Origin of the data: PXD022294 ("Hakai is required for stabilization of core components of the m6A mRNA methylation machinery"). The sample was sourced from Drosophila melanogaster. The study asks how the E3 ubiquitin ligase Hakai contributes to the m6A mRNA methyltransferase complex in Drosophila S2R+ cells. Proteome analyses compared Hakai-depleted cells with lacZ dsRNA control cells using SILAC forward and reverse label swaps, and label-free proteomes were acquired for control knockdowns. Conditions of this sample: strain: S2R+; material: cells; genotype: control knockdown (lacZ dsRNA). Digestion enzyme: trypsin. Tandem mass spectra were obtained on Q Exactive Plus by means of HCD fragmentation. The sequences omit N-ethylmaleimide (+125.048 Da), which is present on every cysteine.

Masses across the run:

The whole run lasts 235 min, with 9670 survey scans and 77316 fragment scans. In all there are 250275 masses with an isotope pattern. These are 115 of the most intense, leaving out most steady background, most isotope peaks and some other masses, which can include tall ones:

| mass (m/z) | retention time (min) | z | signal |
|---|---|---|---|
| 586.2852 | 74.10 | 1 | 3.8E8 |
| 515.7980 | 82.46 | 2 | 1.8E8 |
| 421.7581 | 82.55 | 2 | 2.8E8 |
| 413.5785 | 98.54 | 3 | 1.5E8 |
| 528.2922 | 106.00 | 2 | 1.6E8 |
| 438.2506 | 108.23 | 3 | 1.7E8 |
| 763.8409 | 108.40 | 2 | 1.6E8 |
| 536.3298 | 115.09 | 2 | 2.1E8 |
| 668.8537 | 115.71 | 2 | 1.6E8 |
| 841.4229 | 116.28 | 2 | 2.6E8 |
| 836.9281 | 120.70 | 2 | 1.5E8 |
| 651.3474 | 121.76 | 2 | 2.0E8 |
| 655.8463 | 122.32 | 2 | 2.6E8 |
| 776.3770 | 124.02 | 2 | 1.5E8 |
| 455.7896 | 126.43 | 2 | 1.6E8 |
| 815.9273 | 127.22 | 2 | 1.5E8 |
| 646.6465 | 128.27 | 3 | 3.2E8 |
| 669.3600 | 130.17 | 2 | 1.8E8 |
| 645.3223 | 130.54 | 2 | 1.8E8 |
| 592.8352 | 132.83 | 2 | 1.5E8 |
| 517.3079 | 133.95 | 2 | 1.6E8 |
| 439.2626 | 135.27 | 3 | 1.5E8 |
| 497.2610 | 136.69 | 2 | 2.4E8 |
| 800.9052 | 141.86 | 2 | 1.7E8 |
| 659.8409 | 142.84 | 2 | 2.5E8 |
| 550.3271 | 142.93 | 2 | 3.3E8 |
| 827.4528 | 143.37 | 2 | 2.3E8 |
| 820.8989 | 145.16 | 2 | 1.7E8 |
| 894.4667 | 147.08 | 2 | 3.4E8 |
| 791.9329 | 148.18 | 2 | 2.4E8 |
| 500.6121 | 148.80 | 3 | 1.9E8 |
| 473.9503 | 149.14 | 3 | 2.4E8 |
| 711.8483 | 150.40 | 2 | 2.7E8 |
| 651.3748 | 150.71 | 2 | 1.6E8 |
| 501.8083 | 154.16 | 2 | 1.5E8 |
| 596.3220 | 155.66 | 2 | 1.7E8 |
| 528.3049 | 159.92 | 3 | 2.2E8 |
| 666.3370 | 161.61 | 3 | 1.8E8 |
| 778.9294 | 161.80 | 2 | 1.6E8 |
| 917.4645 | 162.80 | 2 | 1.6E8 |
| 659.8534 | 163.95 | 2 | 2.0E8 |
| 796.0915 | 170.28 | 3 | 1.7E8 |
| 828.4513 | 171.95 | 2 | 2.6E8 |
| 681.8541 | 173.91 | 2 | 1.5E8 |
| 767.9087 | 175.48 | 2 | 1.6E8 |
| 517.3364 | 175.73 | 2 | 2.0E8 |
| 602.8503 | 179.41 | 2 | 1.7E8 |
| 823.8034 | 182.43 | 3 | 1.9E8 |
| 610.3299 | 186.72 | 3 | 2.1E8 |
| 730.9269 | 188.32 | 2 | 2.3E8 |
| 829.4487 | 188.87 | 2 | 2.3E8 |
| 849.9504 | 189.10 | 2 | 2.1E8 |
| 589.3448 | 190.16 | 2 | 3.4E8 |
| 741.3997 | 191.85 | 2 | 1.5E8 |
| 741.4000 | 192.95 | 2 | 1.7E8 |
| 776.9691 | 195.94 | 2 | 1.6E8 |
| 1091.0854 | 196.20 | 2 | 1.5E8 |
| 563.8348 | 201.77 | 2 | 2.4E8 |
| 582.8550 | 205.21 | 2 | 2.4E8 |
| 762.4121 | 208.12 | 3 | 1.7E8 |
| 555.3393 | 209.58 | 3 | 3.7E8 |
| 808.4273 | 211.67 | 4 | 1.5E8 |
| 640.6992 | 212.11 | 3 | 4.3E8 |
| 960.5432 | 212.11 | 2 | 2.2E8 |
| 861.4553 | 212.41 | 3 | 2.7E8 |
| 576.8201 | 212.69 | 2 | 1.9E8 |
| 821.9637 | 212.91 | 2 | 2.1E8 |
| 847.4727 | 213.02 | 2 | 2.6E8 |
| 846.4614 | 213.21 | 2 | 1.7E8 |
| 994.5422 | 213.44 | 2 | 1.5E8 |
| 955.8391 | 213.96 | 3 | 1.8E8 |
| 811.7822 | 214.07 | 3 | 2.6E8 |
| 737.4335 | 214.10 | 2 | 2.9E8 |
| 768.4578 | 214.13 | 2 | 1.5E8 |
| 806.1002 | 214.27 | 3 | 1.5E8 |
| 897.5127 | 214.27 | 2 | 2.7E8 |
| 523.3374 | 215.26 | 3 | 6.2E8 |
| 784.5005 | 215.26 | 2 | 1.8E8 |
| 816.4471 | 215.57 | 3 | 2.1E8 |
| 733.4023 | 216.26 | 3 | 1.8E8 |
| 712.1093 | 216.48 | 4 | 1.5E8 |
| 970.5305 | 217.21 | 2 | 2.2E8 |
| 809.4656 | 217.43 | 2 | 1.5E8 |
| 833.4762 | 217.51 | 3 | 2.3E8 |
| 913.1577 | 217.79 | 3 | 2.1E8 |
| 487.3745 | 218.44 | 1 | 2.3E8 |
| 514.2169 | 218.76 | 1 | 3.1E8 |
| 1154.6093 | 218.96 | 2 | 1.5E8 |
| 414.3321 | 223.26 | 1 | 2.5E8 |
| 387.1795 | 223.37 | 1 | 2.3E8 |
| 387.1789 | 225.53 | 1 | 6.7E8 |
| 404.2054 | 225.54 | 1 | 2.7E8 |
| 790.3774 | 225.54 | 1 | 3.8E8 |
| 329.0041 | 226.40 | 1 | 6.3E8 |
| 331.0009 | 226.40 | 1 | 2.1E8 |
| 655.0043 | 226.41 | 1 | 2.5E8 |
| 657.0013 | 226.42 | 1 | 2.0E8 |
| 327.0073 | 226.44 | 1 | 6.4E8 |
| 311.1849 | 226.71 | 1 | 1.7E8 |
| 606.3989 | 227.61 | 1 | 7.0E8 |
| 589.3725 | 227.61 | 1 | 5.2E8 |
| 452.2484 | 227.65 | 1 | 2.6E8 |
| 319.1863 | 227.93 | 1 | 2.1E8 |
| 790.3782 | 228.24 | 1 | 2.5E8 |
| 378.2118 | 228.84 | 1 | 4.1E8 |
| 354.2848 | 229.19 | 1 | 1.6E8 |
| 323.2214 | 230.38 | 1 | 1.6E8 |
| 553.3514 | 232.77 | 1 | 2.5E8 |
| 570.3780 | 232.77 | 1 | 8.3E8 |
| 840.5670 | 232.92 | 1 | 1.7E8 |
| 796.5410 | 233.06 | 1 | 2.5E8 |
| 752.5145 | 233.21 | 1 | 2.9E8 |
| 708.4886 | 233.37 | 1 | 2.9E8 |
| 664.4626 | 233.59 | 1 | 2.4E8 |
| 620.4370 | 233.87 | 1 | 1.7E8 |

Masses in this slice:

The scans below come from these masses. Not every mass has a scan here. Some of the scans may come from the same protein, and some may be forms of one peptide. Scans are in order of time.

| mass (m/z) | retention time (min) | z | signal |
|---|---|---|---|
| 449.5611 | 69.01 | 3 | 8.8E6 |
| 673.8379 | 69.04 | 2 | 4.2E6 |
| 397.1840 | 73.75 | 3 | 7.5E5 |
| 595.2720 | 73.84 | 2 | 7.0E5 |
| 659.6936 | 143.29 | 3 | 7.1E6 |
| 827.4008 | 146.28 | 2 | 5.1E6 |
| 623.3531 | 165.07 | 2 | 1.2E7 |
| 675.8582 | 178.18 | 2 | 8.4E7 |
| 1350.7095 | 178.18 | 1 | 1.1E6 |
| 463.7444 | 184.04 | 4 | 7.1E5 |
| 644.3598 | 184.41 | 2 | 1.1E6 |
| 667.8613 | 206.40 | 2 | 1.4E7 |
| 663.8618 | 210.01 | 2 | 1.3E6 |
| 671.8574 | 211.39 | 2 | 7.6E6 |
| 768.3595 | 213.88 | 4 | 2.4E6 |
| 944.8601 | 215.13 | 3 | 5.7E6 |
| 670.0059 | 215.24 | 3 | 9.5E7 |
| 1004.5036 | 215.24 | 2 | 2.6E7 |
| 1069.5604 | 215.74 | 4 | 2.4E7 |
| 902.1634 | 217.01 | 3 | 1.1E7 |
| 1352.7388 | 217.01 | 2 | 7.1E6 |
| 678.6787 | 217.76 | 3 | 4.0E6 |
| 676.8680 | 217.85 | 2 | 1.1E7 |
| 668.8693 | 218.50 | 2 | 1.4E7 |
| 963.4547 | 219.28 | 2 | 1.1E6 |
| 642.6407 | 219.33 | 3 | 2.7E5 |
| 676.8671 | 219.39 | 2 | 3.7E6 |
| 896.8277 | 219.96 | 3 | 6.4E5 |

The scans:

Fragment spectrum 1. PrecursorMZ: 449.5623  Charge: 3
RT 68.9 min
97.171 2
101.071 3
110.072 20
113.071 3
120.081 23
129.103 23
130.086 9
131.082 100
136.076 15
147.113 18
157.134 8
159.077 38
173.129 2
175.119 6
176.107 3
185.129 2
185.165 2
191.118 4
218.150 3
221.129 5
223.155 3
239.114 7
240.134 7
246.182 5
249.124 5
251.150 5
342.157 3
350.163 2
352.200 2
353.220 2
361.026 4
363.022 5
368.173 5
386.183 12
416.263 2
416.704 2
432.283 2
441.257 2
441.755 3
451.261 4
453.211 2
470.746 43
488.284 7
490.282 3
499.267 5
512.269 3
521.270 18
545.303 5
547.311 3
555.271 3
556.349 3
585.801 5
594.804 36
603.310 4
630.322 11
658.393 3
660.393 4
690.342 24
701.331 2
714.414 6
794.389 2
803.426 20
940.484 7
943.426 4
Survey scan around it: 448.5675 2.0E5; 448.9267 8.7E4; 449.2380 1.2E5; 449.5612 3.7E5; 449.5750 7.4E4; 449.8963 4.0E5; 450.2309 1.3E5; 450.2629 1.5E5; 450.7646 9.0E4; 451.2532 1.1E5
Proposed peptide: SAFTHLSDNQVK - near certain, 99%
Annotated peaks:
- 131.082: a2
- 470.746: y8++
- 159.077: b2
- 594.804: y10++
- 690.342: y6
- 120.081: Imm-F
- 129.103: y1-H2O
- 110.072: Imm-H
- 803.426: y7
- 521.270: y9++
- 147.113: y1
- 386.183: internal FTH
- 630.322: y11++
- 130.086: y1-NH3
- 239.114: internal TH
- 940.484: y8
- 488.284: y4
- 499.267: internal FTHL
- 251.150: internal HL
- 221.129: internal FT-CO
- 585.801: y10-H2O++
- 249.124: internal FT
- 368.173: internal FTH-H2O
- 246.182: y2
- 603.310: y5
- 101.071: Imm-Q
- 223.155: internal HL-CO
- 512.269: y9-H2O++
- 352.200: internal THL
- 453.211: internal HLSD

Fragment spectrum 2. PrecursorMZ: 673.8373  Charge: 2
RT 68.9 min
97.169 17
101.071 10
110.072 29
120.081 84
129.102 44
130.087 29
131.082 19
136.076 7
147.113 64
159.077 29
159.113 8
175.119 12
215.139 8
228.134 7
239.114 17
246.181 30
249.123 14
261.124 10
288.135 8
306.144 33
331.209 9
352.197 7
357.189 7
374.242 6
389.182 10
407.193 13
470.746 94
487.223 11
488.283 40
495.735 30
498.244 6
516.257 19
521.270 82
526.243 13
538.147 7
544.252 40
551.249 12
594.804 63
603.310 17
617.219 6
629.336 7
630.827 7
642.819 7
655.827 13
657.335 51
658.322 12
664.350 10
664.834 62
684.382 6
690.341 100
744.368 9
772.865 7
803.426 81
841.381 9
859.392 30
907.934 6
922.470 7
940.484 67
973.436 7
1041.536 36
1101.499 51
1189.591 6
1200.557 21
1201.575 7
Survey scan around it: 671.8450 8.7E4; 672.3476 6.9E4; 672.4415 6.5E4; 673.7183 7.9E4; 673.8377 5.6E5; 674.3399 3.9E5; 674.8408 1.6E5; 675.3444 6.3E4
Same neutral mass as scan 1, at another charge and at about the same time. Shared peaks include scan 1's y4, y5, y6, y7, y8, y8++, y9++ and y10++.
Proposed peptide: SAFTHLSDNQVK - near certain, 99%
Annotated peaks:
- 690.341: y6
- 470.746: y8++
- 120.081: Imm-F
- 521.270: y9++
- 803.426: y7
- 940.484: y8
- 147.113: y1
- 594.804: y10++
- 664.834: prec-H2O++
- 1101.499: b10
- 657.335: b6
- 129.102: y1-H2O
- 544.252: b5
- 488.283: y4
- 1041.536: y9
- 306.144: b3
- 246.181: y2
- 859.392: b8
- 130.087: y1-NH3
- 159.077: b2
- 110.072: Imm-H
- 1200.557: b11
- 131.082: a2
- 516.257: a5
- 603.310: y5
- 239.114: internal TH
- 249.123: internal FT
- 407.193: b4
- 526.243: b5-H2O
- 551.249: b10++
- 487.223: b9++
- 389.182: b4-H2O
- 101.071: Imm-Q
- 841.381: b8-H2O
- 744.368: b7
- 288.135: b3-H2O
- 228.134: internal QV
- 973.436: b9
- 922.470: y8-H2O
- 629.336: a6
- 352.197: internal THL
- 374.242: y3

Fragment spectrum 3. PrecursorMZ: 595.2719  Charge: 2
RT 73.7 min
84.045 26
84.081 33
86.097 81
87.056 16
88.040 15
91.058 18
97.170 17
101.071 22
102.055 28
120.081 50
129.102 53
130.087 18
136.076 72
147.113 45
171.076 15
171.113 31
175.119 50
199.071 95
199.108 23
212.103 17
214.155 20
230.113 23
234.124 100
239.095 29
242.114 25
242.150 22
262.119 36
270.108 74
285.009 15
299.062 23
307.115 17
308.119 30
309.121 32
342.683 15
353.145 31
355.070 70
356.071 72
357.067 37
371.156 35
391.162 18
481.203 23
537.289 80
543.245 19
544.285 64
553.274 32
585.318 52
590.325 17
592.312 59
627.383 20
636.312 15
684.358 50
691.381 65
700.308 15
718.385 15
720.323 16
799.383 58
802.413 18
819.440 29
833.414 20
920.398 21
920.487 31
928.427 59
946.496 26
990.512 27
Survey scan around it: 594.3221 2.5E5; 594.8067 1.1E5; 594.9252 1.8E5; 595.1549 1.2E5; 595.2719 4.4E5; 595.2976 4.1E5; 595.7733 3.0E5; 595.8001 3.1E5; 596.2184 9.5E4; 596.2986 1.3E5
Proposed peptide: NFEDFPQHR - near certain, 99%
Annotated peaks:
- 234.124: a2
- 537.289: y4
- 928.427: y7
- 799.383: y6
- 120.081: Imm-F
- 175.119: y1
- 684.358: y5
- 262.119: b2
- 102.055: Imm-E
- 84.045: Imm-E-H2O
- 101.071: Imm-Q
- 391.162: b3
- 87.056: a1
- 88.040: Imm-D
- 342.683: y5++

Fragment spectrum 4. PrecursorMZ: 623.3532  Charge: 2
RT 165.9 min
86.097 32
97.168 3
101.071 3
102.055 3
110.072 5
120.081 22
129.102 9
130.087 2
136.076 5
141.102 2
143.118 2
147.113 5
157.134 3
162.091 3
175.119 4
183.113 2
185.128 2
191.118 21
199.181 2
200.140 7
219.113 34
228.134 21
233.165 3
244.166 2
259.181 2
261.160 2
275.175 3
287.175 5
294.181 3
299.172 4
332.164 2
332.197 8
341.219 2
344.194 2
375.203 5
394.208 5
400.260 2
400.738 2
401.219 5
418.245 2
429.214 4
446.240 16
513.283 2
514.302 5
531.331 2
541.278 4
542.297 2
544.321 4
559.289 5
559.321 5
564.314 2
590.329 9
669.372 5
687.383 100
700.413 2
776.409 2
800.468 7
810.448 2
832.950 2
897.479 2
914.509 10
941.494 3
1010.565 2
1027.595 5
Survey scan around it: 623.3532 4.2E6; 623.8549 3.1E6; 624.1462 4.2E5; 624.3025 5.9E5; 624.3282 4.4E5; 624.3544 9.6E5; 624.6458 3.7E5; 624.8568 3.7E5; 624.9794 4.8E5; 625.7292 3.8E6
Proposed peptide: AFLNIPPAQFK - near certain, 99%
Annotated peaks:
- 687.383: y6
- 219.113: b2
- 86.097: Imm-L/I
- 120.081: Imm-F
- 228.134: internal LN
- 191.118: a2
- 446.240: b4
- 914.509: y8
- 129.102: y1-H2O
- 590.329: y5
- 332.197: b3
- 800.468: y7
- 200.140: internal LN-CO
- 514.302: y9++
- 394.208: internal PPAQ
- 147.113: y1
- 559.321: b5
- 1027.595: y9
- 375.203: internal FLN
- 541.278: internal PPAQF
- 429.214: b4-NH3
- 233.165: internal FL-CO
- 294.181: y2
- 101.071: Imm-Q
- 531.331: a5
- 341.219: internal LNI
- 542.297: b5-NH3
- 1010.565: y9-NH3
- 400.738: y7++
- 418.245: a4
- 344.194: y6++
- 130.087: y1-NH3
- 261.160: internal FL
- 897.479: y8-NH3

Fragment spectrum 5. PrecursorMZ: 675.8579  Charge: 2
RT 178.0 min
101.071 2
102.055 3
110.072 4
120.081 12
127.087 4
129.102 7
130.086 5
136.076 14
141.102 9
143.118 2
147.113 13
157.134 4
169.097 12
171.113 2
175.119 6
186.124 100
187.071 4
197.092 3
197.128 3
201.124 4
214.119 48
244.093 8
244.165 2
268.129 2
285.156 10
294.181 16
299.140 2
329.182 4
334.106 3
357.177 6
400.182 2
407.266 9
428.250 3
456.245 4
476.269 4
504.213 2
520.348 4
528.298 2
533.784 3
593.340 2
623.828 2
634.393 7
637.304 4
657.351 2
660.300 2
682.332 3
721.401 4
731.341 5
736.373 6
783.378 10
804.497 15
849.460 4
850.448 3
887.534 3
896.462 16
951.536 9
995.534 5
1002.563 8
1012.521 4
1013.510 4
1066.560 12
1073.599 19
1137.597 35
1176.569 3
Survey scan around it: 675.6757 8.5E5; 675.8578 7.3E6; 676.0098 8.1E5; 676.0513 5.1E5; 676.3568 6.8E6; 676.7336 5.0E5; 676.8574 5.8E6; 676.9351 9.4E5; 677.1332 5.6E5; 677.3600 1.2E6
Proposed peptide: NVADM[+15.9949]GLNILFK - near certain, 99%
Annotated peaks:
- 186.124: a2
- 214.119: b2
- 1137.597: y10
- 1073.599: y10-CH4SO
- 294.181: y2
- 804.497: y7
- 147.113: y1
- 1066.560: y9
- 120.081: Imm-F
- 285.156: b3
- 951.536: y8
- 407.266: y3
- 1002.563: y9-CH4SO
- 129.102: y1-H2O
- 634.393: y5
- 130.086: y1-NH3
- 476.269: y8++
- 520.348: y4
- 187.071: internal AD
- 887.534: y8-CH4SO
- 334.106: internal ADM[+15.9949]
- 197.092: b2-NH3
- 533.784: y9++
- 171.113: internal VA
- 400.182: b4
- 143.118: internal VA-CO
- 268.129: b3-NH3

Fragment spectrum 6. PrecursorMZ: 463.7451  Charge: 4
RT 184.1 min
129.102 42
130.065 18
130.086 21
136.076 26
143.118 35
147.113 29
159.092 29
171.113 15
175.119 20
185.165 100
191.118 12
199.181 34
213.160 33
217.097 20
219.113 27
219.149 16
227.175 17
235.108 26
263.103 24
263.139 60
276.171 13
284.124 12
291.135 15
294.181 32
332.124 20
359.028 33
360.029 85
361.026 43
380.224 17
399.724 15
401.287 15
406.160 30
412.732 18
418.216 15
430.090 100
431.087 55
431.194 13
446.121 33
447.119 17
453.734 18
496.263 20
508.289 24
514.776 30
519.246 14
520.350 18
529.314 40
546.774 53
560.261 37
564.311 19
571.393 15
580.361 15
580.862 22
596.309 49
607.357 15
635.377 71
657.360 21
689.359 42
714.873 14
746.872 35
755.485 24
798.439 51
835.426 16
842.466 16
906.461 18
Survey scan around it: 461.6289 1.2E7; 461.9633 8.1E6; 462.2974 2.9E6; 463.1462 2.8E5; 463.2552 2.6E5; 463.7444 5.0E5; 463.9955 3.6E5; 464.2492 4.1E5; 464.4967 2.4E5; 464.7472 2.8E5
Proposed peptide: LVFDSVVWAFKHTM[+15.9949]R - near certain, 99%
Annotated peaks:
- 185.165: a2
- 546.774: y8++
- 596.309: y9++
- 689.359: y11++
- 560.261: y4
- 746.872: y12++
- 213.160: b2
- 514.776: y8-CH4SO++
- 159.092: Imm-W
- 657.360: y11-CH4SO++
- 496.263: y4-CH4SO
- 175.119: y1
- 564.311: y9-CH4SO++
- 453.734: y7++
- 906.461: y7
- 835.426: y6
- 842.466: y7-CH4SO
- 418.216: y6++
- 714.873: y12-CH4SO++

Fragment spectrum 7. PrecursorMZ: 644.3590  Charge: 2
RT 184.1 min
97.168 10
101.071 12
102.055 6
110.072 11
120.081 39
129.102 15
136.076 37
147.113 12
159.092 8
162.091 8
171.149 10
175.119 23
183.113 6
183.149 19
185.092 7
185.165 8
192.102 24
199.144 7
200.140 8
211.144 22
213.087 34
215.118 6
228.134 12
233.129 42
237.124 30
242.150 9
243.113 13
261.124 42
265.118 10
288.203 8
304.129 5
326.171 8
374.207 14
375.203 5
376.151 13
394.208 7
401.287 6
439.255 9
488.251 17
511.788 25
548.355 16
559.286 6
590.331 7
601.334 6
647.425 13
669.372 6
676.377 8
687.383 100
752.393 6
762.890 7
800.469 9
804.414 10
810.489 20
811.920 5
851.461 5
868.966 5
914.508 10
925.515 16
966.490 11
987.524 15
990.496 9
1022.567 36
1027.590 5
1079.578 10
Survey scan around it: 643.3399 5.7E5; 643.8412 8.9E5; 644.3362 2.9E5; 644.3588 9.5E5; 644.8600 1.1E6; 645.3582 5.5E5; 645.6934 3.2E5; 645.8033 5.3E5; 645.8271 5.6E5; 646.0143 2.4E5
Against scan 4, this peptide measures about 42.01 Da heavier. The peaks in common include that scan's y1, y5, y6, y7, y8 and y9. Shifted by that mass: scan 4's b2 to 261.124, b3 to 374.207, b4 to 488.251, b5 to 601.334.
Proposed peptide: [+42.0106]-AFLNIPPAQFK - very likely, 85%; or other - long shot, 15%
Annotated peaks:
- 687.383: y6
- 261.124: b2
- 233.129: a2
- 120.081: Imm-F
- 488.251: b4
- 129.102: y1-H2O
- 374.207: b3
- 243.113: b2-H2O
- 101.071: Imm-Q
- 147.113: y1
- 914.508: y8
- 800.469: y7
- 590.331: y5
- 394.208: internal PPAQ
- 601.334: b5
- 1027.590: y9
- 375.203: internal FLN

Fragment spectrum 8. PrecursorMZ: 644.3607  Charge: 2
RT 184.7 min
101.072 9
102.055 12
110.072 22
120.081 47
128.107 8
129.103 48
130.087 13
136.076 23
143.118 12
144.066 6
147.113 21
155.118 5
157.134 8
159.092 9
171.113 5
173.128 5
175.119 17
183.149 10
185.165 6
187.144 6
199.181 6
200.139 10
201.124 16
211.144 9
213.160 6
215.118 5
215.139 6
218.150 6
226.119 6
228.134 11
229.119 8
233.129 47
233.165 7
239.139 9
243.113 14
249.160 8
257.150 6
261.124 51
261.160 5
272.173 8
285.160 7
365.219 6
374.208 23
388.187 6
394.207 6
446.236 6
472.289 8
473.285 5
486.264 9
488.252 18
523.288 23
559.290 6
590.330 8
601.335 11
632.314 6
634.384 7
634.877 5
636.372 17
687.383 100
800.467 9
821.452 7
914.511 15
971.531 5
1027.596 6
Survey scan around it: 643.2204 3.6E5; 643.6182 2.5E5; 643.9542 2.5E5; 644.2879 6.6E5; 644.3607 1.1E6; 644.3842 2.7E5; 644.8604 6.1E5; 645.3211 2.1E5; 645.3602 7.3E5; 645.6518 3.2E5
The same precursor as scan 7. The peaks in common include scan 7's b4, b5, y1, y5, y6, y7, y8 and y9.
Proposed peptide: [+42.0106]-AFLNIPPAQFK - very likely, 85%; or other - long shot, 15%
Annotated peaks:
- 687.383: y6
- 261.124: b2
- 129.103: y1-H2O
- 120.081: Imm-F
- 233.129: a2
- 374.208: b3
- 147.113: y1
- 488.252: b4
- 914.511: y8
- 243.113: b2-H2O
- 130.087: y1-NH3
- 228.134: internal LN
- 601.335: b5
- 183.149: internal IP-CO
- 200.139: internal LN-CO
- 800.467: y7
- 211.144: internal IP
- 101.072: Imm-Q
- 590.330: y5
- 233.165: internal FL-CO
- 394.207: internal PPAQ
- 1027.596: y9
- 261.160: internal FL

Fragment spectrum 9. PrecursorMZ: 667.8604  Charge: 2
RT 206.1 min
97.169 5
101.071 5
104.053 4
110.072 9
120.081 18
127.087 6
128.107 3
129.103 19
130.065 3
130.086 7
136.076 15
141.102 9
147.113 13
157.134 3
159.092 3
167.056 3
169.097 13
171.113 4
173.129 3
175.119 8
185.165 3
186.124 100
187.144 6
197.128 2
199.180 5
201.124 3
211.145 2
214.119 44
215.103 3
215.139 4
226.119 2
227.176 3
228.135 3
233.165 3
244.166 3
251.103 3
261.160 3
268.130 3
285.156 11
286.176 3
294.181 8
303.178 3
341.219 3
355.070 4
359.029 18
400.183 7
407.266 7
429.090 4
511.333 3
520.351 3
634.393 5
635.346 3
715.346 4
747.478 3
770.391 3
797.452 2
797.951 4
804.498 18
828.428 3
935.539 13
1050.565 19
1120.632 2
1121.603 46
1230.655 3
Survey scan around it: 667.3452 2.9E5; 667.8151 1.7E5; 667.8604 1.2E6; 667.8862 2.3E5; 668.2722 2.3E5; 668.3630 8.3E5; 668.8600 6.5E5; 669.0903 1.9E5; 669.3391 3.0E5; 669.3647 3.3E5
Compared with scan 5, the neutral mass is about 15.99 Da lighter. Recurring here: scan 5's b3, b4, y1, y2, y3, y4, y5 and y7. Moved by the same mass: that scan's y8 to 935.539, y9 to 1050.565, y10 to 1121.603.
Proposed peptide: NVADMGLNILFK - near certain, 99%
Annotated peaks:
- 186.124: a2
- 1121.603: y10
- 214.119: b2
- 1050.565: y9
- 129.103: y1-H2O
- 120.081: Imm-F
- 804.498: y7
- 147.113: y1
- 935.539: y8
- 285.156: b3
- 294.181: y2
- 407.266: y3
- 130.086: y1-NH3
- 400.183: b4
- 634.393: y5
- 199.180: internal IL-CO
- 104.053: Imm-M
- 171.113: internal VA
- 747.478: y6
- 341.219: internal LNI
- 520.351: y4
- 228.135: internal LN
- 227.176: internal IL
- 268.130: b3-NH3
- 261.160: internal LF
- 233.165: internal LF-CO

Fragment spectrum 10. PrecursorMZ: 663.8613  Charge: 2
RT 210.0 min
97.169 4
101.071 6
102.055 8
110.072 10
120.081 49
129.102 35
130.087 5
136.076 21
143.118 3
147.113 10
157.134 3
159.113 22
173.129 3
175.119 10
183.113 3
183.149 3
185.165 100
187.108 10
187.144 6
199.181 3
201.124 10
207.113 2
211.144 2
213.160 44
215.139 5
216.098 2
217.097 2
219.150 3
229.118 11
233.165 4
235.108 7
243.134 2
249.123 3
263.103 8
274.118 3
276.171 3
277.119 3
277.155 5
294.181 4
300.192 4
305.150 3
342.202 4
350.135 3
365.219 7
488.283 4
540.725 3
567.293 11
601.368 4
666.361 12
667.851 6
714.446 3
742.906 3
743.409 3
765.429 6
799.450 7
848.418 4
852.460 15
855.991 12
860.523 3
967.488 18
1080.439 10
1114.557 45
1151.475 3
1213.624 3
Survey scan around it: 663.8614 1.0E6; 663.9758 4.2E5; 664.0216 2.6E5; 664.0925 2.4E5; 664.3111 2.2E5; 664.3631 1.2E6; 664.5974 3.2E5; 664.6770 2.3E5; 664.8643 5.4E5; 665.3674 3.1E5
Proposed peptide: LVFDSVVW[+15.9949]AFK - very likely, 90%
Annotated peaks:
- 185.165: a2
- 120.081: Imm-F
- 1114.557: y9
- 213.160: b2
- 129.102: y1-H2O
- 159.113: internal SV-CO
- 967.488: y8
- 852.460: y7
- 666.361: y5
- 567.293: y4
- 187.108: internal SV
- 147.113: y1
- 263.103: internal FD
- 235.108: internal FD-CO
- 365.219: y3
- 765.429: y6
- 130.087: y1-NH3
- 277.155: y2-NH3
- 294.181: y2
- 350.135: internal FDS
- 274.118: internal W[+15.9949]A
- 276.171: y2-H2O
- 1213.624: y10

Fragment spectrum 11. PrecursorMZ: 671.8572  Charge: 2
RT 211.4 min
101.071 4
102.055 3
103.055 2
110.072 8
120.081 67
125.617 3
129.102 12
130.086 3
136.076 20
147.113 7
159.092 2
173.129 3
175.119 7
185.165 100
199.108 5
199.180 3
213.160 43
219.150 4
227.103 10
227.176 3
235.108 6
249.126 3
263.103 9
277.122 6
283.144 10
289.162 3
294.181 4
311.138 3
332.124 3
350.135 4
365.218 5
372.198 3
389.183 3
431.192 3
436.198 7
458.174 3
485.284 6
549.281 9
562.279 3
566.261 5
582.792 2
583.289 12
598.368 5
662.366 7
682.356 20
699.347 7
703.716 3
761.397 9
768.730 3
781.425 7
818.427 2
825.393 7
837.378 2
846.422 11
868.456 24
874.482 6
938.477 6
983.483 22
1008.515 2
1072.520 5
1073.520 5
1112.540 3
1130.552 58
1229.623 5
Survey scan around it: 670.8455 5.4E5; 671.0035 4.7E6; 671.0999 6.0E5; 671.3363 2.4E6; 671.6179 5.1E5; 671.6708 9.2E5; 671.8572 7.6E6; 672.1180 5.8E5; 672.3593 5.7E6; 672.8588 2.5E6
Relative to scan 10, the neutral mass is about 15.99 Da heavier. Recurring here: scan 10's b2, y1, y2 and y3. Shifted by that mass: scan 10's y4 to 583.289, y5 to 682.356, y6 to 781.425, y7 to 868.456, y8 to 983.483.
Proposed peptide: LVFDSVVW[+31.9898]AFK - very likely, 90%
Annotated peaks:
- 185.165: a2
- 120.081: Imm-F
- 1130.552: y9
- 213.160: b2
- 868.456: y7
- 983.483: y8
- 682.356: y5
- 583.289: y4
- 129.102: y1-H2O
- 263.103: internal FD
- 147.113: y1
- 781.425: y6
- 235.108: internal FD-CO
- 365.218: y3
- 566.261: y4-NH3
- 1229.623: y10
- 294.181: y2
- 350.135: internal FDS
- 130.086: y1-NH3
- 332.124: internal FDS-H2O
- 1112.540: y9-H2O
- 389.183: internal VW[+31.9898]A
- 159.092: Imm-W

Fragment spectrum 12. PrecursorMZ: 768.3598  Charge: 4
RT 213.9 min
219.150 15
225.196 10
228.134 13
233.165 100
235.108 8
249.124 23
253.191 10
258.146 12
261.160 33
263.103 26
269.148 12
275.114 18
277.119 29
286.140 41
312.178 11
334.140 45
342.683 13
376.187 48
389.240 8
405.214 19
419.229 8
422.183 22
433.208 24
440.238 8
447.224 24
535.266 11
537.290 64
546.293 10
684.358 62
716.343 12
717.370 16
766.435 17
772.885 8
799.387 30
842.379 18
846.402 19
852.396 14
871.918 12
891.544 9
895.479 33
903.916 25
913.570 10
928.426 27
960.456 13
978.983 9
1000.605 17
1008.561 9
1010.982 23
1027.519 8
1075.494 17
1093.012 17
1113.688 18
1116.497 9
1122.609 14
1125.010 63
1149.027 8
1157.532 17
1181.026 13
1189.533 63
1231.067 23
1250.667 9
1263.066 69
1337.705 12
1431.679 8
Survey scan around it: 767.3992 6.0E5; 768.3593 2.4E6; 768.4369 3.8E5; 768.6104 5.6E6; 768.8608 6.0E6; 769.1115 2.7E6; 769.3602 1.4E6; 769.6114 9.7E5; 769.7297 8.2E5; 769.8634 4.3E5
Against scan 3, the neutral mass is about 1880.88 Da heavier. Recurring here: scan 3's y4, y5, y5++, y6 and y7.
Proposed peptide: IFDAVFECTLDM[+15.9949]INKNFEDFPQHR - near certain, 99%
Annotated peaks:
- 233.165: a2
- 1263.066: y19++
- 537.290: y4
- 1125.010: y17++
- 1189.533: y9
- 684.358: y5
- 376.187: b3
- 334.140: internal FDA
- 286.140: internal DAV
- 261.160: b2
- 799.387: y6
- 277.119: internal FE
- 928.426: y7
- 263.103: internal FD
- 903.916: y14++
- 433.208: internal FDAV
- 447.224: b4
- 1231.067: y19-CH4SO++
- 1010.982: y16++
- 249.124: internal FE-CO
- 846.402: y13++
- 842.379: y19+++
- 1093.012: y17-CH4SO++
- 1075.494: y8
- 228.134: internal IN
- 960.456: y15++
- 1181.026: y18-NH3++
- 342.683: y5++
- 269.148: y4++
- 871.918: y14-CH4SO++
- 716.343: y11++
- 312.178: y2
- 546.293: b5
- 978.983: y16-CH4SO++
- 1116.497: y17-NH3++
- 419.229: a4
- 1431.679: y11
- 235.108: internal FD-CO
- 772.885: y12++
- 440.238: y3

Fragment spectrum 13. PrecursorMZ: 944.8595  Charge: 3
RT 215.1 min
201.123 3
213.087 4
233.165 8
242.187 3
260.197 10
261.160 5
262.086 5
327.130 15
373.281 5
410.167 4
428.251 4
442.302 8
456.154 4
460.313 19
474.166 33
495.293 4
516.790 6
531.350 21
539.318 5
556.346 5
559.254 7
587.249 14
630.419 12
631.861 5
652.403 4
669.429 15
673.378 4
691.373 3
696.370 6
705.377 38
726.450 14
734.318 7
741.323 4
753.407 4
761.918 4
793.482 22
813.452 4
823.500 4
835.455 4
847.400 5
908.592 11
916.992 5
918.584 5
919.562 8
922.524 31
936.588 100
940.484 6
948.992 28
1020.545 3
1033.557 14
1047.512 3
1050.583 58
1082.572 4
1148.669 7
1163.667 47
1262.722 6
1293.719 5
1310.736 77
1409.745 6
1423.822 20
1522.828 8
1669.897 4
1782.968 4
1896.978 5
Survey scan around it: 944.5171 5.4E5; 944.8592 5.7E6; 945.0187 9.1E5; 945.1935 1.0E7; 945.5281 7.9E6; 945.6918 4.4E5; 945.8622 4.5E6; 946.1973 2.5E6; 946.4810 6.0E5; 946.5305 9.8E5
Proposed peptide: KITVNLGPIPDNM[+15.9949]IFIQEYVASLLK - near certain, 99%
Annotated peaks:
- 936.588: b9
- 1310.736: y11
- 1050.583: y9
- 1163.667: y10
- 705.377: b13++
- 474.166: internal PDNM[+15.9949]
- 922.524: y8
- 948.992: y16++
- 793.482: y7
- 531.350: y5
- 1423.822: y12
- 460.313: y4
- 669.429: b6
- 327.130: internal PDN
- 587.249: internal PDNM[+15.9949]I
- 1033.557: y9-NH3
- 726.450: b7
- 630.419: y6
- 908.592: a9
- 260.197: y2
- 442.302: b4
- 1522.828: b14
- 233.165: internal IF-CO
- 919.562: b9-NH3
- 734.318: internal PDNM[+15.9949]IF
- 1148.669: b11
- 516.790: y9-H2O++
- 1409.745: b13
- 696.370: b13-H2O++
- 940.484: y16-NH3++
- 1262.722: b12
- 262.086: internal NM[+15.9949]
- 261.160: internal IF
- 631.861: b12++
- 1896.978: y16
- 916.992: y16-CH4SO++
- 539.318: b5-NH3
- 918.584: b9-H2O
- 556.346: b5
- 373.281: y3
- 1293.719: y11-NH3
- 753.407: b14-NH3++
- 652.403: b6-NH3
- 1782.968: b16
- 835.455: b15++
- 428.251: internal ITVN
- 761.918: b14++
- 1082.572: y19++
- 213.087: internal PD
- 1669.897: b15
- 823.500: b8
- 201.123: internal TV
- 1020.545: b18++
- 242.187: b2

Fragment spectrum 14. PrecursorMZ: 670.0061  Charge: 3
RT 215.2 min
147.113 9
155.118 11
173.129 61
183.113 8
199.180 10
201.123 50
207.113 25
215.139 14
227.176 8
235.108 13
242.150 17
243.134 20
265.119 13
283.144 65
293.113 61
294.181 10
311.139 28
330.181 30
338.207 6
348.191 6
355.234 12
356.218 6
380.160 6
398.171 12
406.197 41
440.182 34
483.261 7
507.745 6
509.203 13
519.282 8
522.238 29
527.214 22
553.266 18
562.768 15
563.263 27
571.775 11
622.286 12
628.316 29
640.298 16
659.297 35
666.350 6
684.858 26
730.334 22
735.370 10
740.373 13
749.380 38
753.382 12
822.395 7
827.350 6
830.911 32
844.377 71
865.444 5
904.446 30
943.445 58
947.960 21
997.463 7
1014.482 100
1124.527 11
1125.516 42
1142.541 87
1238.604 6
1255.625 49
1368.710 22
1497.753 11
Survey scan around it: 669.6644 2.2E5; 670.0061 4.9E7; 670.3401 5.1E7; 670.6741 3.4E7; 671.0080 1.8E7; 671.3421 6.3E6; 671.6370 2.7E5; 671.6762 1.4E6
Proposed peptide: LSFYELLQAVNAHCFK - near certain, 99%
Annotated peaks:
- 1014.482: y8
- 1142.541: y9
- 844.377: y6
- 283.144: internal FY-CO
- 293.113: internal YE
- 173.129: a2
- 943.445: y7
- 201.123: b2
- 1255.625: y10
- 1125.516: y9-NH3
- 406.197: internal YEL
- 749.380: y12++
- 659.297: y4
- 440.182: internal FYE
- 830.911: y13++
- 330.181: b3-H2O
- 904.446: y14++
- 628.316: y10++
- 522.238: y3
- 311.139: internal FY
- 563.263: y9-NH3++
- 684.858: y11++
- 207.113: internal SF-CO
- 730.334: y5
- 527.214: internal SFYE
- 1368.710: y11
- 947.960: y15++
- 243.134: internal EL
- 553.266: internal FYEL
- 242.150: internal LQ
- 640.298: b5
- 215.139: internal EL-CO
- 265.119: internal YE-CO
- 740.373: y12-H2O++
- 235.108: internal SF
- 753.382: b6
- 622.286: b5-H2O
- 398.171: internal SFY
- 355.234: internal LLQ
- 1497.753: y12
- 571.775: y9++
- 199.180: internal LL-CO
- 735.370: b6-H2O
- 294.181: y2
- 147.113: y1
- 519.282: internal YELL
- 227.176: internal LL
- 183.113: b2-H2O
- 997.463: y8-NH3
- 822.395: y13-NH3++
- 827.350: y6-NH3
- 348.191: b3
- 338.207: internal ELL-H2O
- 1238.604: y10-NH3
- 507.745: y8++
- 356.218: internal ELL
- 380.160: internal SFY-H2O

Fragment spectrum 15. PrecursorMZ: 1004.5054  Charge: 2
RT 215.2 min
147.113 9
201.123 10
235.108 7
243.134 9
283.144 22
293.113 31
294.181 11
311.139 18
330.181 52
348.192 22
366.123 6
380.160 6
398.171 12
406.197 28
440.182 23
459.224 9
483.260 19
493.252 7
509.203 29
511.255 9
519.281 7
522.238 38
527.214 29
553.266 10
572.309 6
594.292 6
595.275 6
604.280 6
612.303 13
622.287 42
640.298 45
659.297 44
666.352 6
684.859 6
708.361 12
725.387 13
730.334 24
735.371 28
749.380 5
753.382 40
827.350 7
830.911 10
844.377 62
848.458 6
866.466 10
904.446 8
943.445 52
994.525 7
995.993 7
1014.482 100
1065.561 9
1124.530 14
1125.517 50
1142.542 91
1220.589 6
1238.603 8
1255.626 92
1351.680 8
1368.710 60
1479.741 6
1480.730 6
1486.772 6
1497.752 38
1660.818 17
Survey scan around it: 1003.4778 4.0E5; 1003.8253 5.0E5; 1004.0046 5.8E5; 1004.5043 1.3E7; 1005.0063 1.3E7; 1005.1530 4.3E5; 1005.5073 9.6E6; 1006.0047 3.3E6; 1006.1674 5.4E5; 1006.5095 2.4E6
Same neutral mass as scan 14, at another charge and at about the same time. Recurring here: that scan's y9, y10, y11, y11++, y12, y12++, y13++ and y14++.
Proposed peptide: LSFYELLQAVNAHCFK - near certain, 99%
Annotated peaks:
- 1014.482: y8
- 1255.626: y10
- 1142.542: y9
- 844.377: y6
- 1368.710: y11
- 330.181: b3-H2O
- 943.445: y7
- 1125.517: y9-NH3
- 640.298: b5
- 659.297: y4
- 622.287: b5-H2O
- 753.382: b6
- 522.238: y3
- 1497.752: y12
- 293.113: internal YE
- 527.214: internal SFYE
- 735.371: b6-H2O
- 406.197: internal YEL
- 730.334: y5
- 440.182: internal FYE
- 348.192: b3
- 283.144: internal FY-CO
- 483.260: a4
- 311.139: internal FY
- 1660.818: y13
- 612.303: a5
- 725.387: a6
- 398.171: internal SFY
- 294.181: y2
- 201.123: b2
- 553.266: internal FYEL
- 866.466: b7
- 830.911: y13++
- 1065.561: b9
- 511.255: b4
- 243.134: internal EL
- 147.113: y1
- 904.446: y14++
- 1351.680: y11-NH3
- 1238.603: y10-NH3
- 519.281: internal YELL
- 994.525: b8
- 235.108: internal SF
- 827.350: y6-NH3
- 995.993: prec-NH3++
- 366.123: internal HC
- 380.160: internal SFY-H2O
- 1480.730: y12-NH3
- 848.458: b7-H2O
- 684.859: y11++
- 1486.772: b13
- 1479.741: y12-H2O
- 749.380: y12++

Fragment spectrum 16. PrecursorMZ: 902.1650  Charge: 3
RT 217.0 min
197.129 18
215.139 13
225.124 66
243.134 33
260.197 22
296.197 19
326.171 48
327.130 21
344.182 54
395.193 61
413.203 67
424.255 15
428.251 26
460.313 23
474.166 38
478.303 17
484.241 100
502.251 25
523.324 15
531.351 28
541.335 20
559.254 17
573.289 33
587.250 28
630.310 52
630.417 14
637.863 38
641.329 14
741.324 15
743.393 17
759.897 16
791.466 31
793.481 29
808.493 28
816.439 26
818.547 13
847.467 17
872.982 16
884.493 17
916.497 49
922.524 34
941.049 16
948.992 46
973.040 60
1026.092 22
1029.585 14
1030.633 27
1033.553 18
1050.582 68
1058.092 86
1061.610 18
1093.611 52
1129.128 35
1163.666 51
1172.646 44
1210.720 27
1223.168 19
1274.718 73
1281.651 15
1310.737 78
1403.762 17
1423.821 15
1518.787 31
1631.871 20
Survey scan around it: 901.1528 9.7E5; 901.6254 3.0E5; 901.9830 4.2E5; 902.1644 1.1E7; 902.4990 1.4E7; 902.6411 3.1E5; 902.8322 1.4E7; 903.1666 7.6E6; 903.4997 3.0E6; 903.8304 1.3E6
Compared with scan 13, the neutral mass is about 128.08 Da lighter. The peaks in common include that scan's y6, y7, y8, y9, y10, y11, y12 and y16++. Shifted by that mass: scan 13's b6 to 541.335 (b5 here), b9 to 808.493 (b8 here), b13 to 1281.651 (b12 here).
Proposed peptide: ITVNLGPIPDNM[+15.9949]IFIQEYVASLLK - very likely, 90%
Annotated peaks:
- 1310.737: y11
- 1050.582: y9
- 1163.666: y10
- 326.171: internal IPD
- 948.992: y16++
- 474.166: internal PDNM[+15.9949]
- 922.524: y8
- 791.466: b8-NH3
- 793.481: y7
- 808.493: b8
- 587.250: internal PDNM[+15.9949]I
- 531.351: y5
- 428.251: b4
- 460.313: y4
- 260.197: y2
- 327.130: internal PDN
- 541.335: b5
- 296.197: b3-H2O
- 197.129: b2-H2O
- 1033.553: y9-NH3
- 1281.651: b12
- 1423.821: y12
- 523.324: b5-H2O
- 630.417: y6
- 215.139: b2

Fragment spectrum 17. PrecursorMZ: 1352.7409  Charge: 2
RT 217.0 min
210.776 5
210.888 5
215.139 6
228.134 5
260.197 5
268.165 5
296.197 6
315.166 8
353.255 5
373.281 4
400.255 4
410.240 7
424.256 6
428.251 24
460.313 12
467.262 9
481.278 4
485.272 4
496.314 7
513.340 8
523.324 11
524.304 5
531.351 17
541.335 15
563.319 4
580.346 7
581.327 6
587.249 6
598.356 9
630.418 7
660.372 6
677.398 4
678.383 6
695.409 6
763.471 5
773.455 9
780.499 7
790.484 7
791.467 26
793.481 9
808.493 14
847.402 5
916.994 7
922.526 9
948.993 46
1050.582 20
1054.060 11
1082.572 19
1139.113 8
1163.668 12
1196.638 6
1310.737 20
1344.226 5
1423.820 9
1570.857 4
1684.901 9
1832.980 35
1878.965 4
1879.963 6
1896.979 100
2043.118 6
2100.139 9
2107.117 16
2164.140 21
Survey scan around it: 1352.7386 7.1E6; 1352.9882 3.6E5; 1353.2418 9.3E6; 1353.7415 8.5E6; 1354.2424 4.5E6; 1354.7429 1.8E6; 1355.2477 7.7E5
Same neutral mass as scan 16, at another charge and at about the same time. Shared peaks include scan 16's y6, y7, y8, y9, y10, y11, y12 and y16++.
Proposed peptide: ITVNLGPIPDNM[+15.9949]IFIQEYVASLLK - near certain, 99%
Annotated peaks:
- 1896.979: y16
- 948.993: y16++
- 1832.980: y16-CH4SO
- 791.467: b8-NH3
- 428.251: b4
- 2164.140: y19
- 1050.582: y9
- 1310.737: y11
- 1082.572: y19++
- 531.351: y5
- 2107.117: y18
- 541.335: b5
- 808.493: b8
- 1163.668: y10
- 460.313: y4
- 1054.060: y18++
- 523.324: b5-H2O
- 2100.139: y19-CH4SO
- 1684.901: y14
- 793.481: y7
- 922.526: y8
- 1423.820: y12
- 598.356: b6
- 513.340: y5-H2O
- 1139.113: y20++
- 315.166: internal TVN
- 580.346: b6-H2O
- 630.418: y6
- 410.240: b4-H2O
- 790.484: b8-H2O
- 780.499: a8
- 916.994: y16-CH4SO++
- 587.249: internal PDNM[+15.9949]I
- 581.327: b6-NH3
- 2043.118: y18-CH4SO
- 296.197: b3-H2O
- 678.383: b7-NH3
- 695.409: b7
- 1879.963: y16-NH3
- 215.139: b2
- 260.197: y2
- 1344.226: prec-NH3++
- 524.304: b5-NH3
- 228.134: internal NL
- 268.165: internal LGP
- 400.255: a4
- 373.281: y3
- 1878.965: y16-H2O
- 677.398: b7-H2O
- 1570.857: y13

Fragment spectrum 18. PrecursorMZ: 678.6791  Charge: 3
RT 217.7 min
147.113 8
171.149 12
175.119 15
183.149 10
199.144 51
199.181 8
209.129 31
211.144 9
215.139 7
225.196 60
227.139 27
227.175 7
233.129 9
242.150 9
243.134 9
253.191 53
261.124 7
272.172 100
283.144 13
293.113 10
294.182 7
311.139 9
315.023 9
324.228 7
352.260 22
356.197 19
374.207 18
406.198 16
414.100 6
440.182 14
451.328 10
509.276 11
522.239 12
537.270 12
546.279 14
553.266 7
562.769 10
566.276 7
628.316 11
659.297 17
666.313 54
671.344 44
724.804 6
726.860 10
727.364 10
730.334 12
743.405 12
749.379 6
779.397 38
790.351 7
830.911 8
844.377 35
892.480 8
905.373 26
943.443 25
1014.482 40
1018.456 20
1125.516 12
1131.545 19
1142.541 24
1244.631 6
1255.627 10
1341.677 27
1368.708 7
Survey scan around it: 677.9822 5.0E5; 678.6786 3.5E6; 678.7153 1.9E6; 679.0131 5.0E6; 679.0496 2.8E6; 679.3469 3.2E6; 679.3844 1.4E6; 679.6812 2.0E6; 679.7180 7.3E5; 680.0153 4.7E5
Against scan 14, this peptide measures about 26.02 Da heavier. Shared peaks include scan 14's y7, y8, y9, y10, y10++, y11, y12++ and y13++. Shifted by that mass: that scan's b2 to 227.139, b3 to 374.207, b5 to 666.313, b6 to 779.397.
Proposed peptide: [+26.0157]-LSFYELLQAVNAHCFK - very likely, 90%
Annotated peaks:
- 666.313: b5
- 199.144: a2
- 1014.482: y8
- 779.397: b6
- 844.377: y6
- 209.129: b2-H2O
- 227.139: b2
- 943.443: y7
- 1142.541: y9
- 356.197: b3-H2O
- 374.207: b3
- 659.297: y4
- 406.198: internal YEL
- 440.182: internal FYE
- 283.144: internal FY-CO
- 730.334: y5
- 522.239: y3
- 1125.516: y9-NH3
- 537.270: b4
- 628.316: y10++
- 509.276: a4
- 1255.627: y10
- 293.113: internal YE
- 243.134: internal EL
- 311.139: internal FY
- 242.150: internal LQ
- 147.113: y1
- 892.480: b7
- 830.911: y13++
- 199.181: internal LL-CO
- 215.139: internal EL-CO
- 294.182: y2
- 1368.708: y11
- 227.175: internal LL
- 553.266: internal FYEL
- 749.379: y12++

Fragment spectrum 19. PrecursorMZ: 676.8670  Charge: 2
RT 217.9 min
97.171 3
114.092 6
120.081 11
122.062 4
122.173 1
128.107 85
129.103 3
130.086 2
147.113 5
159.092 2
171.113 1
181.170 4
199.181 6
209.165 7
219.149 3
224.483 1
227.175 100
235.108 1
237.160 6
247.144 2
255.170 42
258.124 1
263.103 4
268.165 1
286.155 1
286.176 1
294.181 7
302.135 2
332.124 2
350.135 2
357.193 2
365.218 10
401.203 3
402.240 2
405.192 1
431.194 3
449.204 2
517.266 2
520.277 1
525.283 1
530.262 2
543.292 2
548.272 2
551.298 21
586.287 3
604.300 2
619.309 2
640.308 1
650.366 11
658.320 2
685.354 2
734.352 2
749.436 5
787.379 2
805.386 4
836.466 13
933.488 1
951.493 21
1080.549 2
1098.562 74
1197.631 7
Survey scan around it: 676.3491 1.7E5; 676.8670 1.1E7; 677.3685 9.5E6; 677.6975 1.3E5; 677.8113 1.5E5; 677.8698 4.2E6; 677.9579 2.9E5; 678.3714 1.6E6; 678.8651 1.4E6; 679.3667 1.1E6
Against scan 11, the neutral mass is about 10.02 Da heavier. Shared peaks include scan 11's y1, y2 and y3.
Proposed peptide: [+42.0106]-LVFDSVVWAFK - likely, 80%; or other - long shot, 20%
Annotated peaks:
- 227.175: a2
- 128.107: a1
- 1098.562: y9
- 255.170: b2
- 551.298: y4
- 951.493: y8
- 836.466: y7
- 120.081: Imm-F
- 650.366: y5
- 365.218: y3
- 294.181: y2
- 1197.631: y10
- 237.160: b2-H2O
- 147.113: y1
- 749.436: y6
- 263.103: internal FD
- 401.203: internal DSVV
- 129.103: y1-H2O
- 219.149: internal VF-CO
- 586.287: b5-H2O
- 350.135: internal FDS
- 604.300: b5
- 402.240: b3
- 685.354: b6-H2O
- 517.266: b4
- 159.092: Imm-W
- 357.193: internal VWA
- 302.135: internal DSV
- 332.124: internal FDS-H2O
- 1080.549: y9-H2O
- 247.144: internal VF
- 449.204: internal VFDS
- 130.086: y1-NH3
- 235.108: internal FD-CO
- 258.124: internal WA
- 286.176: internal SVV
- 286.155: internal VW
- 268.165: internal SVV-H2O
- 405.192: internal WAF
- 933.488: y8-H2O

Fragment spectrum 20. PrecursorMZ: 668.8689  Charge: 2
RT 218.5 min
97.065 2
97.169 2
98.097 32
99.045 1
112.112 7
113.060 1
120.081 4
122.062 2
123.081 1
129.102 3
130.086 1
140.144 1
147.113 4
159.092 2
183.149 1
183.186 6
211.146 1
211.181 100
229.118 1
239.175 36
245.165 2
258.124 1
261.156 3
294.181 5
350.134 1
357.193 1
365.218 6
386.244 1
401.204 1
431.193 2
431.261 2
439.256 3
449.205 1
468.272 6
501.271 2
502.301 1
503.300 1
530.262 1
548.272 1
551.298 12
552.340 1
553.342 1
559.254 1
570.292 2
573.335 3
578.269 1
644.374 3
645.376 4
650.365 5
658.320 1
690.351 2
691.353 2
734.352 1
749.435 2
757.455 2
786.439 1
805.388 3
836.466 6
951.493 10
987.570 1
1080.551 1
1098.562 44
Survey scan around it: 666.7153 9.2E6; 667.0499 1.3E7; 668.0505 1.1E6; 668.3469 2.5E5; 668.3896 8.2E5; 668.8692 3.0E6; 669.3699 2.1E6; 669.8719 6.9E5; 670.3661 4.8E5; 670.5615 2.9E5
Against scan 11, this peptide measures about 5.98 Da lighter. Shared peaks include that scan's y1, y2 and y3.
Proposed peptide: [+26.0157]-LVFDSVVWAFK - likely, 75%; or other - long shot, 25%
Annotated peaks:
- 211.181: a2
- 1098.562: y9
- 239.175: b2
- 551.298: y4
- 951.493: y8
- 112.112: a1
- 365.218: y3
- 836.466: y7
- 650.365: y5
- 294.181: y2
- 147.113: y1
- 120.081: Imm-F
- 129.102: y1-H2O
- 749.435: y6
- 570.292: b5-H2O
- 501.271: b4
- 159.092: Imm-W
- 449.205: internal VFDS
- 386.244: b3
- 350.134: internal FDS
- 401.204: internal DSVV
- 786.439: b7
- 1080.551: y9-H2O
- 130.086: y1-NH3
- 357.193: internal VWA
- 258.124: internal WA

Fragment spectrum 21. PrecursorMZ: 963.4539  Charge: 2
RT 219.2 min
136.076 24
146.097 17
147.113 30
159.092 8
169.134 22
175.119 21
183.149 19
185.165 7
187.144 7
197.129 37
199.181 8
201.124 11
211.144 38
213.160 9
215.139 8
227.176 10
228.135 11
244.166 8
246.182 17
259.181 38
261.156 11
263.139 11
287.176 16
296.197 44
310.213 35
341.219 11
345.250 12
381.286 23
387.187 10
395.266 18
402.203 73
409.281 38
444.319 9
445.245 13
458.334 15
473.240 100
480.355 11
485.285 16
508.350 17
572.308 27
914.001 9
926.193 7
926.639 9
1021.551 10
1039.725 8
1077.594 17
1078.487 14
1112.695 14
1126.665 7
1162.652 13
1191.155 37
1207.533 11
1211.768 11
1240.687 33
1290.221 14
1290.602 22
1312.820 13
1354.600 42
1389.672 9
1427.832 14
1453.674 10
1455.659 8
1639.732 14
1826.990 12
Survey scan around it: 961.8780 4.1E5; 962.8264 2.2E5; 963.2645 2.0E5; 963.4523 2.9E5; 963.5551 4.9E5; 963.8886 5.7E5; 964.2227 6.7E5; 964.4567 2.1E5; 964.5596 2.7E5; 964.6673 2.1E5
Proposed peptide: [+26.0157]-IFDAVFECTLDM[+15.9949]INK - very likely, 85%; or other - long shot, 15%
Annotated peaks:
- 473.240: b4
- 402.203: b3
- 1354.600: y10
- 259.181: a2
- 147.113: y1
- 572.308: b5
- 1290.602: b10
- 287.176: b2
- 1078.487: y8
- 1639.732: y13
- 445.245: a4
- 1207.533: y9
- 261.156: y2
- 1453.674: y11
- 1389.672: y11-CH4SO

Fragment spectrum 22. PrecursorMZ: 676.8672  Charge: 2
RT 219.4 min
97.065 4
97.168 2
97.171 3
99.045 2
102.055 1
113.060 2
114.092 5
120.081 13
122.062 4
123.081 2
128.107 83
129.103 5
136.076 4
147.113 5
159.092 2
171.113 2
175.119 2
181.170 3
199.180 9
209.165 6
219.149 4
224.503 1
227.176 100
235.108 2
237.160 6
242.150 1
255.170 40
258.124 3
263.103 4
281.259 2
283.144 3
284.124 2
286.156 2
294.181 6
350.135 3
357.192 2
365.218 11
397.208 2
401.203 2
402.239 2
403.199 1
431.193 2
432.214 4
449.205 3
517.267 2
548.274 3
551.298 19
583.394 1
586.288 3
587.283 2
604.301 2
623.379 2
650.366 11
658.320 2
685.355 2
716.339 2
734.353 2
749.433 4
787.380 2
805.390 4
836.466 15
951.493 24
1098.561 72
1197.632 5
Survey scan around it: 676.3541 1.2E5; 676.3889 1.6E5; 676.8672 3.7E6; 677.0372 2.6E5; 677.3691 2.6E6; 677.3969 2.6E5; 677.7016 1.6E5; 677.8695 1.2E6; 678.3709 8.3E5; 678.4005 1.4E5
Compared with scan 11, this peptide measures about 10.02 Da heavier. The peaks in common include scan 11's y1, y2 and y3.
Proposed peptide: [+42.0106]-LVFDSVVWAFK - very likely, 85%; or other - long shot, 15%
Annotated peaks:
- 227.176: a2
- 128.107: a1
- 1098.561: y9
- 255.170: b2
- 951.493: y8
- 551.298: y4
- 836.466: y7
- 120.081: Imm-F
- 650.366: y5
- 365.218: y3
- 237.160: b2-H2O
- 294.181: y2
- 147.113: y1
- 129.103: y1-H2O
- 1197.632: y10
- 749.433: y6
- 263.103: internal FD
- 586.288: b5-H2O
- 258.124: internal WA
- 350.135: internal FDS
- 449.205: internal VFDS
- 159.092: Imm-W
- 685.355: b6-H2O
- 517.267: b4
- 235.108: internal FD-CO
- 401.203: internal DSVV
- 604.301: b5
- 357.192: internal VWA
- 402.239: b3
- 286.156: internal VW

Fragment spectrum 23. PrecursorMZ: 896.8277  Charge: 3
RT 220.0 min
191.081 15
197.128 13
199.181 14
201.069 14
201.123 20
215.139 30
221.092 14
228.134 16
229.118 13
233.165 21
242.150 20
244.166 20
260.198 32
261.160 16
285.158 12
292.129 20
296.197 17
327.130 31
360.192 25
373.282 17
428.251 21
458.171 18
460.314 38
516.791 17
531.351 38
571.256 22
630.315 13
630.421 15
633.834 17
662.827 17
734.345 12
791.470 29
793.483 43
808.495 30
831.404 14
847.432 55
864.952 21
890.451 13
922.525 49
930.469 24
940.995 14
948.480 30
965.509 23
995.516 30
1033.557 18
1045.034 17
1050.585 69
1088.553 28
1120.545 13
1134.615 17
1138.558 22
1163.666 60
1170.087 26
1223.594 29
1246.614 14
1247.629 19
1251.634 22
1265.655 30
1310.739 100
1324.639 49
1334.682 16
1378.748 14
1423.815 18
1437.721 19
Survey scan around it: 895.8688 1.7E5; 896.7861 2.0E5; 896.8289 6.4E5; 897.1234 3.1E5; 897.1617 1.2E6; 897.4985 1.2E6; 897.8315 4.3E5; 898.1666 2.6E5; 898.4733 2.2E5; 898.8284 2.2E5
Relative to scan 17, this peptide measures about 16.01 Da lighter. The peaks in common include scan 17's y5, y6, y7, y8, y9, y10, y11 and y12. Moved by the same mass, divided by the ion's charge: scan 17's y16++ to 940.995.
Proposed peptide: ITVNLGPIPDNMIFIQEYVASLLK - near certain, 99%
Annotated peaks:
- 1310.739: y11
- 1050.585: y9
- 1163.666: y10
- 922.525: y8
- 793.483: y7
- 460.314: y4
- 531.351: y5
- 260.198: y2
- 327.130: internal PDN
- 1265.655: b12
- 215.139: b2
- 808.495: b8
- 791.470: b8-NH3
- 571.256: internal PDNMI
- 233.165: internal IF-CO
- 428.251: b4
- 201.123: internal TV
- 242.150: internal IQ
- 1423.815: y12
- 458.171: internal PDNM
- 1033.557: y9-NH3
- 1134.615: b11
- 516.791: y9-H2O++
- 373.282: y3
- 296.197: b3-H2O
- 261.160: internal IF
- 228.134: internal NL
- 630.421: y6
- 1378.748: b13
- 940.995: y16++
- 197.128: b2-H2O
- 285.158: internal NLG

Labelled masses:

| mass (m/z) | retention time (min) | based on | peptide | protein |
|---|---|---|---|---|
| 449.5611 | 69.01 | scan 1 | SAFTHLSDNQVK | emb |
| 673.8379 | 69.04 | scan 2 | SAFTHLSDNQVK | emb |
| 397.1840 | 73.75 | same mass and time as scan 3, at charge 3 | NFEDFPQHR | emb |
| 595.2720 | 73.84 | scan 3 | NFEDFPQHR | emb |
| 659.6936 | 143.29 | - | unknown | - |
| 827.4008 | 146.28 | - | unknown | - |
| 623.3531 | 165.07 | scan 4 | AFLNIPPAQFK | emb |
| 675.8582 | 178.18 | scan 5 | NVADM[+15.9949]GLNILFK | emb |
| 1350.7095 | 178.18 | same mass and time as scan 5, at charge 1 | NVADM[+15.9949]GLNILFK | emb |
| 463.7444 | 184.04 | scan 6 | LVFDSVVWAFKHTM[+15.9949]R | emb |
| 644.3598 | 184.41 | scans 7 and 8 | [+42.0106]-AFLNIPPAQFK | emb |
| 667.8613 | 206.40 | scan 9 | NVADMGLNILFK | emb |
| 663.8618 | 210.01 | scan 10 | LVFDSVVW[+15.9949]AFK | emb |
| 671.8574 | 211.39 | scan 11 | LVFDSVVW[+31.9898]AFK | emb |
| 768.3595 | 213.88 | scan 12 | IFDAVFECTLDM[+15.9949]INKNFEDFPQHR | emb |
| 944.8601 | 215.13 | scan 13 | KITVNLGPIPDNM[+15.9949]IFIQEYVASLLK | emb |
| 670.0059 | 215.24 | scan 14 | LSFYELLQAVNAHCFK | emb |
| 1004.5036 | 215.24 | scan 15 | LSFYELLQAVNAHCFK | emb |
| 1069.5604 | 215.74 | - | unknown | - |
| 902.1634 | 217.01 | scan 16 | ITVNLGPIPDNM[+15.9949]IFIQEYVASLLK | emb |
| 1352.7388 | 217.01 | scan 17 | ITVNLGPIPDNM[+15.9949]IFIQEYVASLLK | emb |
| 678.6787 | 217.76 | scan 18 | [+26.0157]-LSFYELLQAVNAHCFK | emb |
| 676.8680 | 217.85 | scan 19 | [+42.0106]-LVFDSVVWAFK (uncertain) | emb, if the peptide is right |
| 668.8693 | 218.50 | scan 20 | [+26.0157]-LVFDSVVWAFK (uncertain) | emb, if the peptide is right |
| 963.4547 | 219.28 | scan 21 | [+26.0157]-IFDAVFECTLDM[+15.9949]INK | emb |
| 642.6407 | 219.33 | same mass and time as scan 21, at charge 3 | [+26.0157]-IFDAVFECTLDM[+15.9949]INK | emb |
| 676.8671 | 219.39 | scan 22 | [+42.0106]-LVFDSVVWAFK | emb |
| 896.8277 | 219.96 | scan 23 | ITVNLGPIPDNMIFIQEYVASLLK | emb |

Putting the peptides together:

- Scans 1, 2, 3, 4, 5, 6, 7, 8, 9, 10, 11, 12, 13, 14, 15, 16, 17, 18, 21, 22 and 23: 11 peptides of Exportin-1 (emb, Q9TVM2). These scans cover residues 815-892 and 950-986 of its 1063 residues. Scans 19 and 20 may belong here too.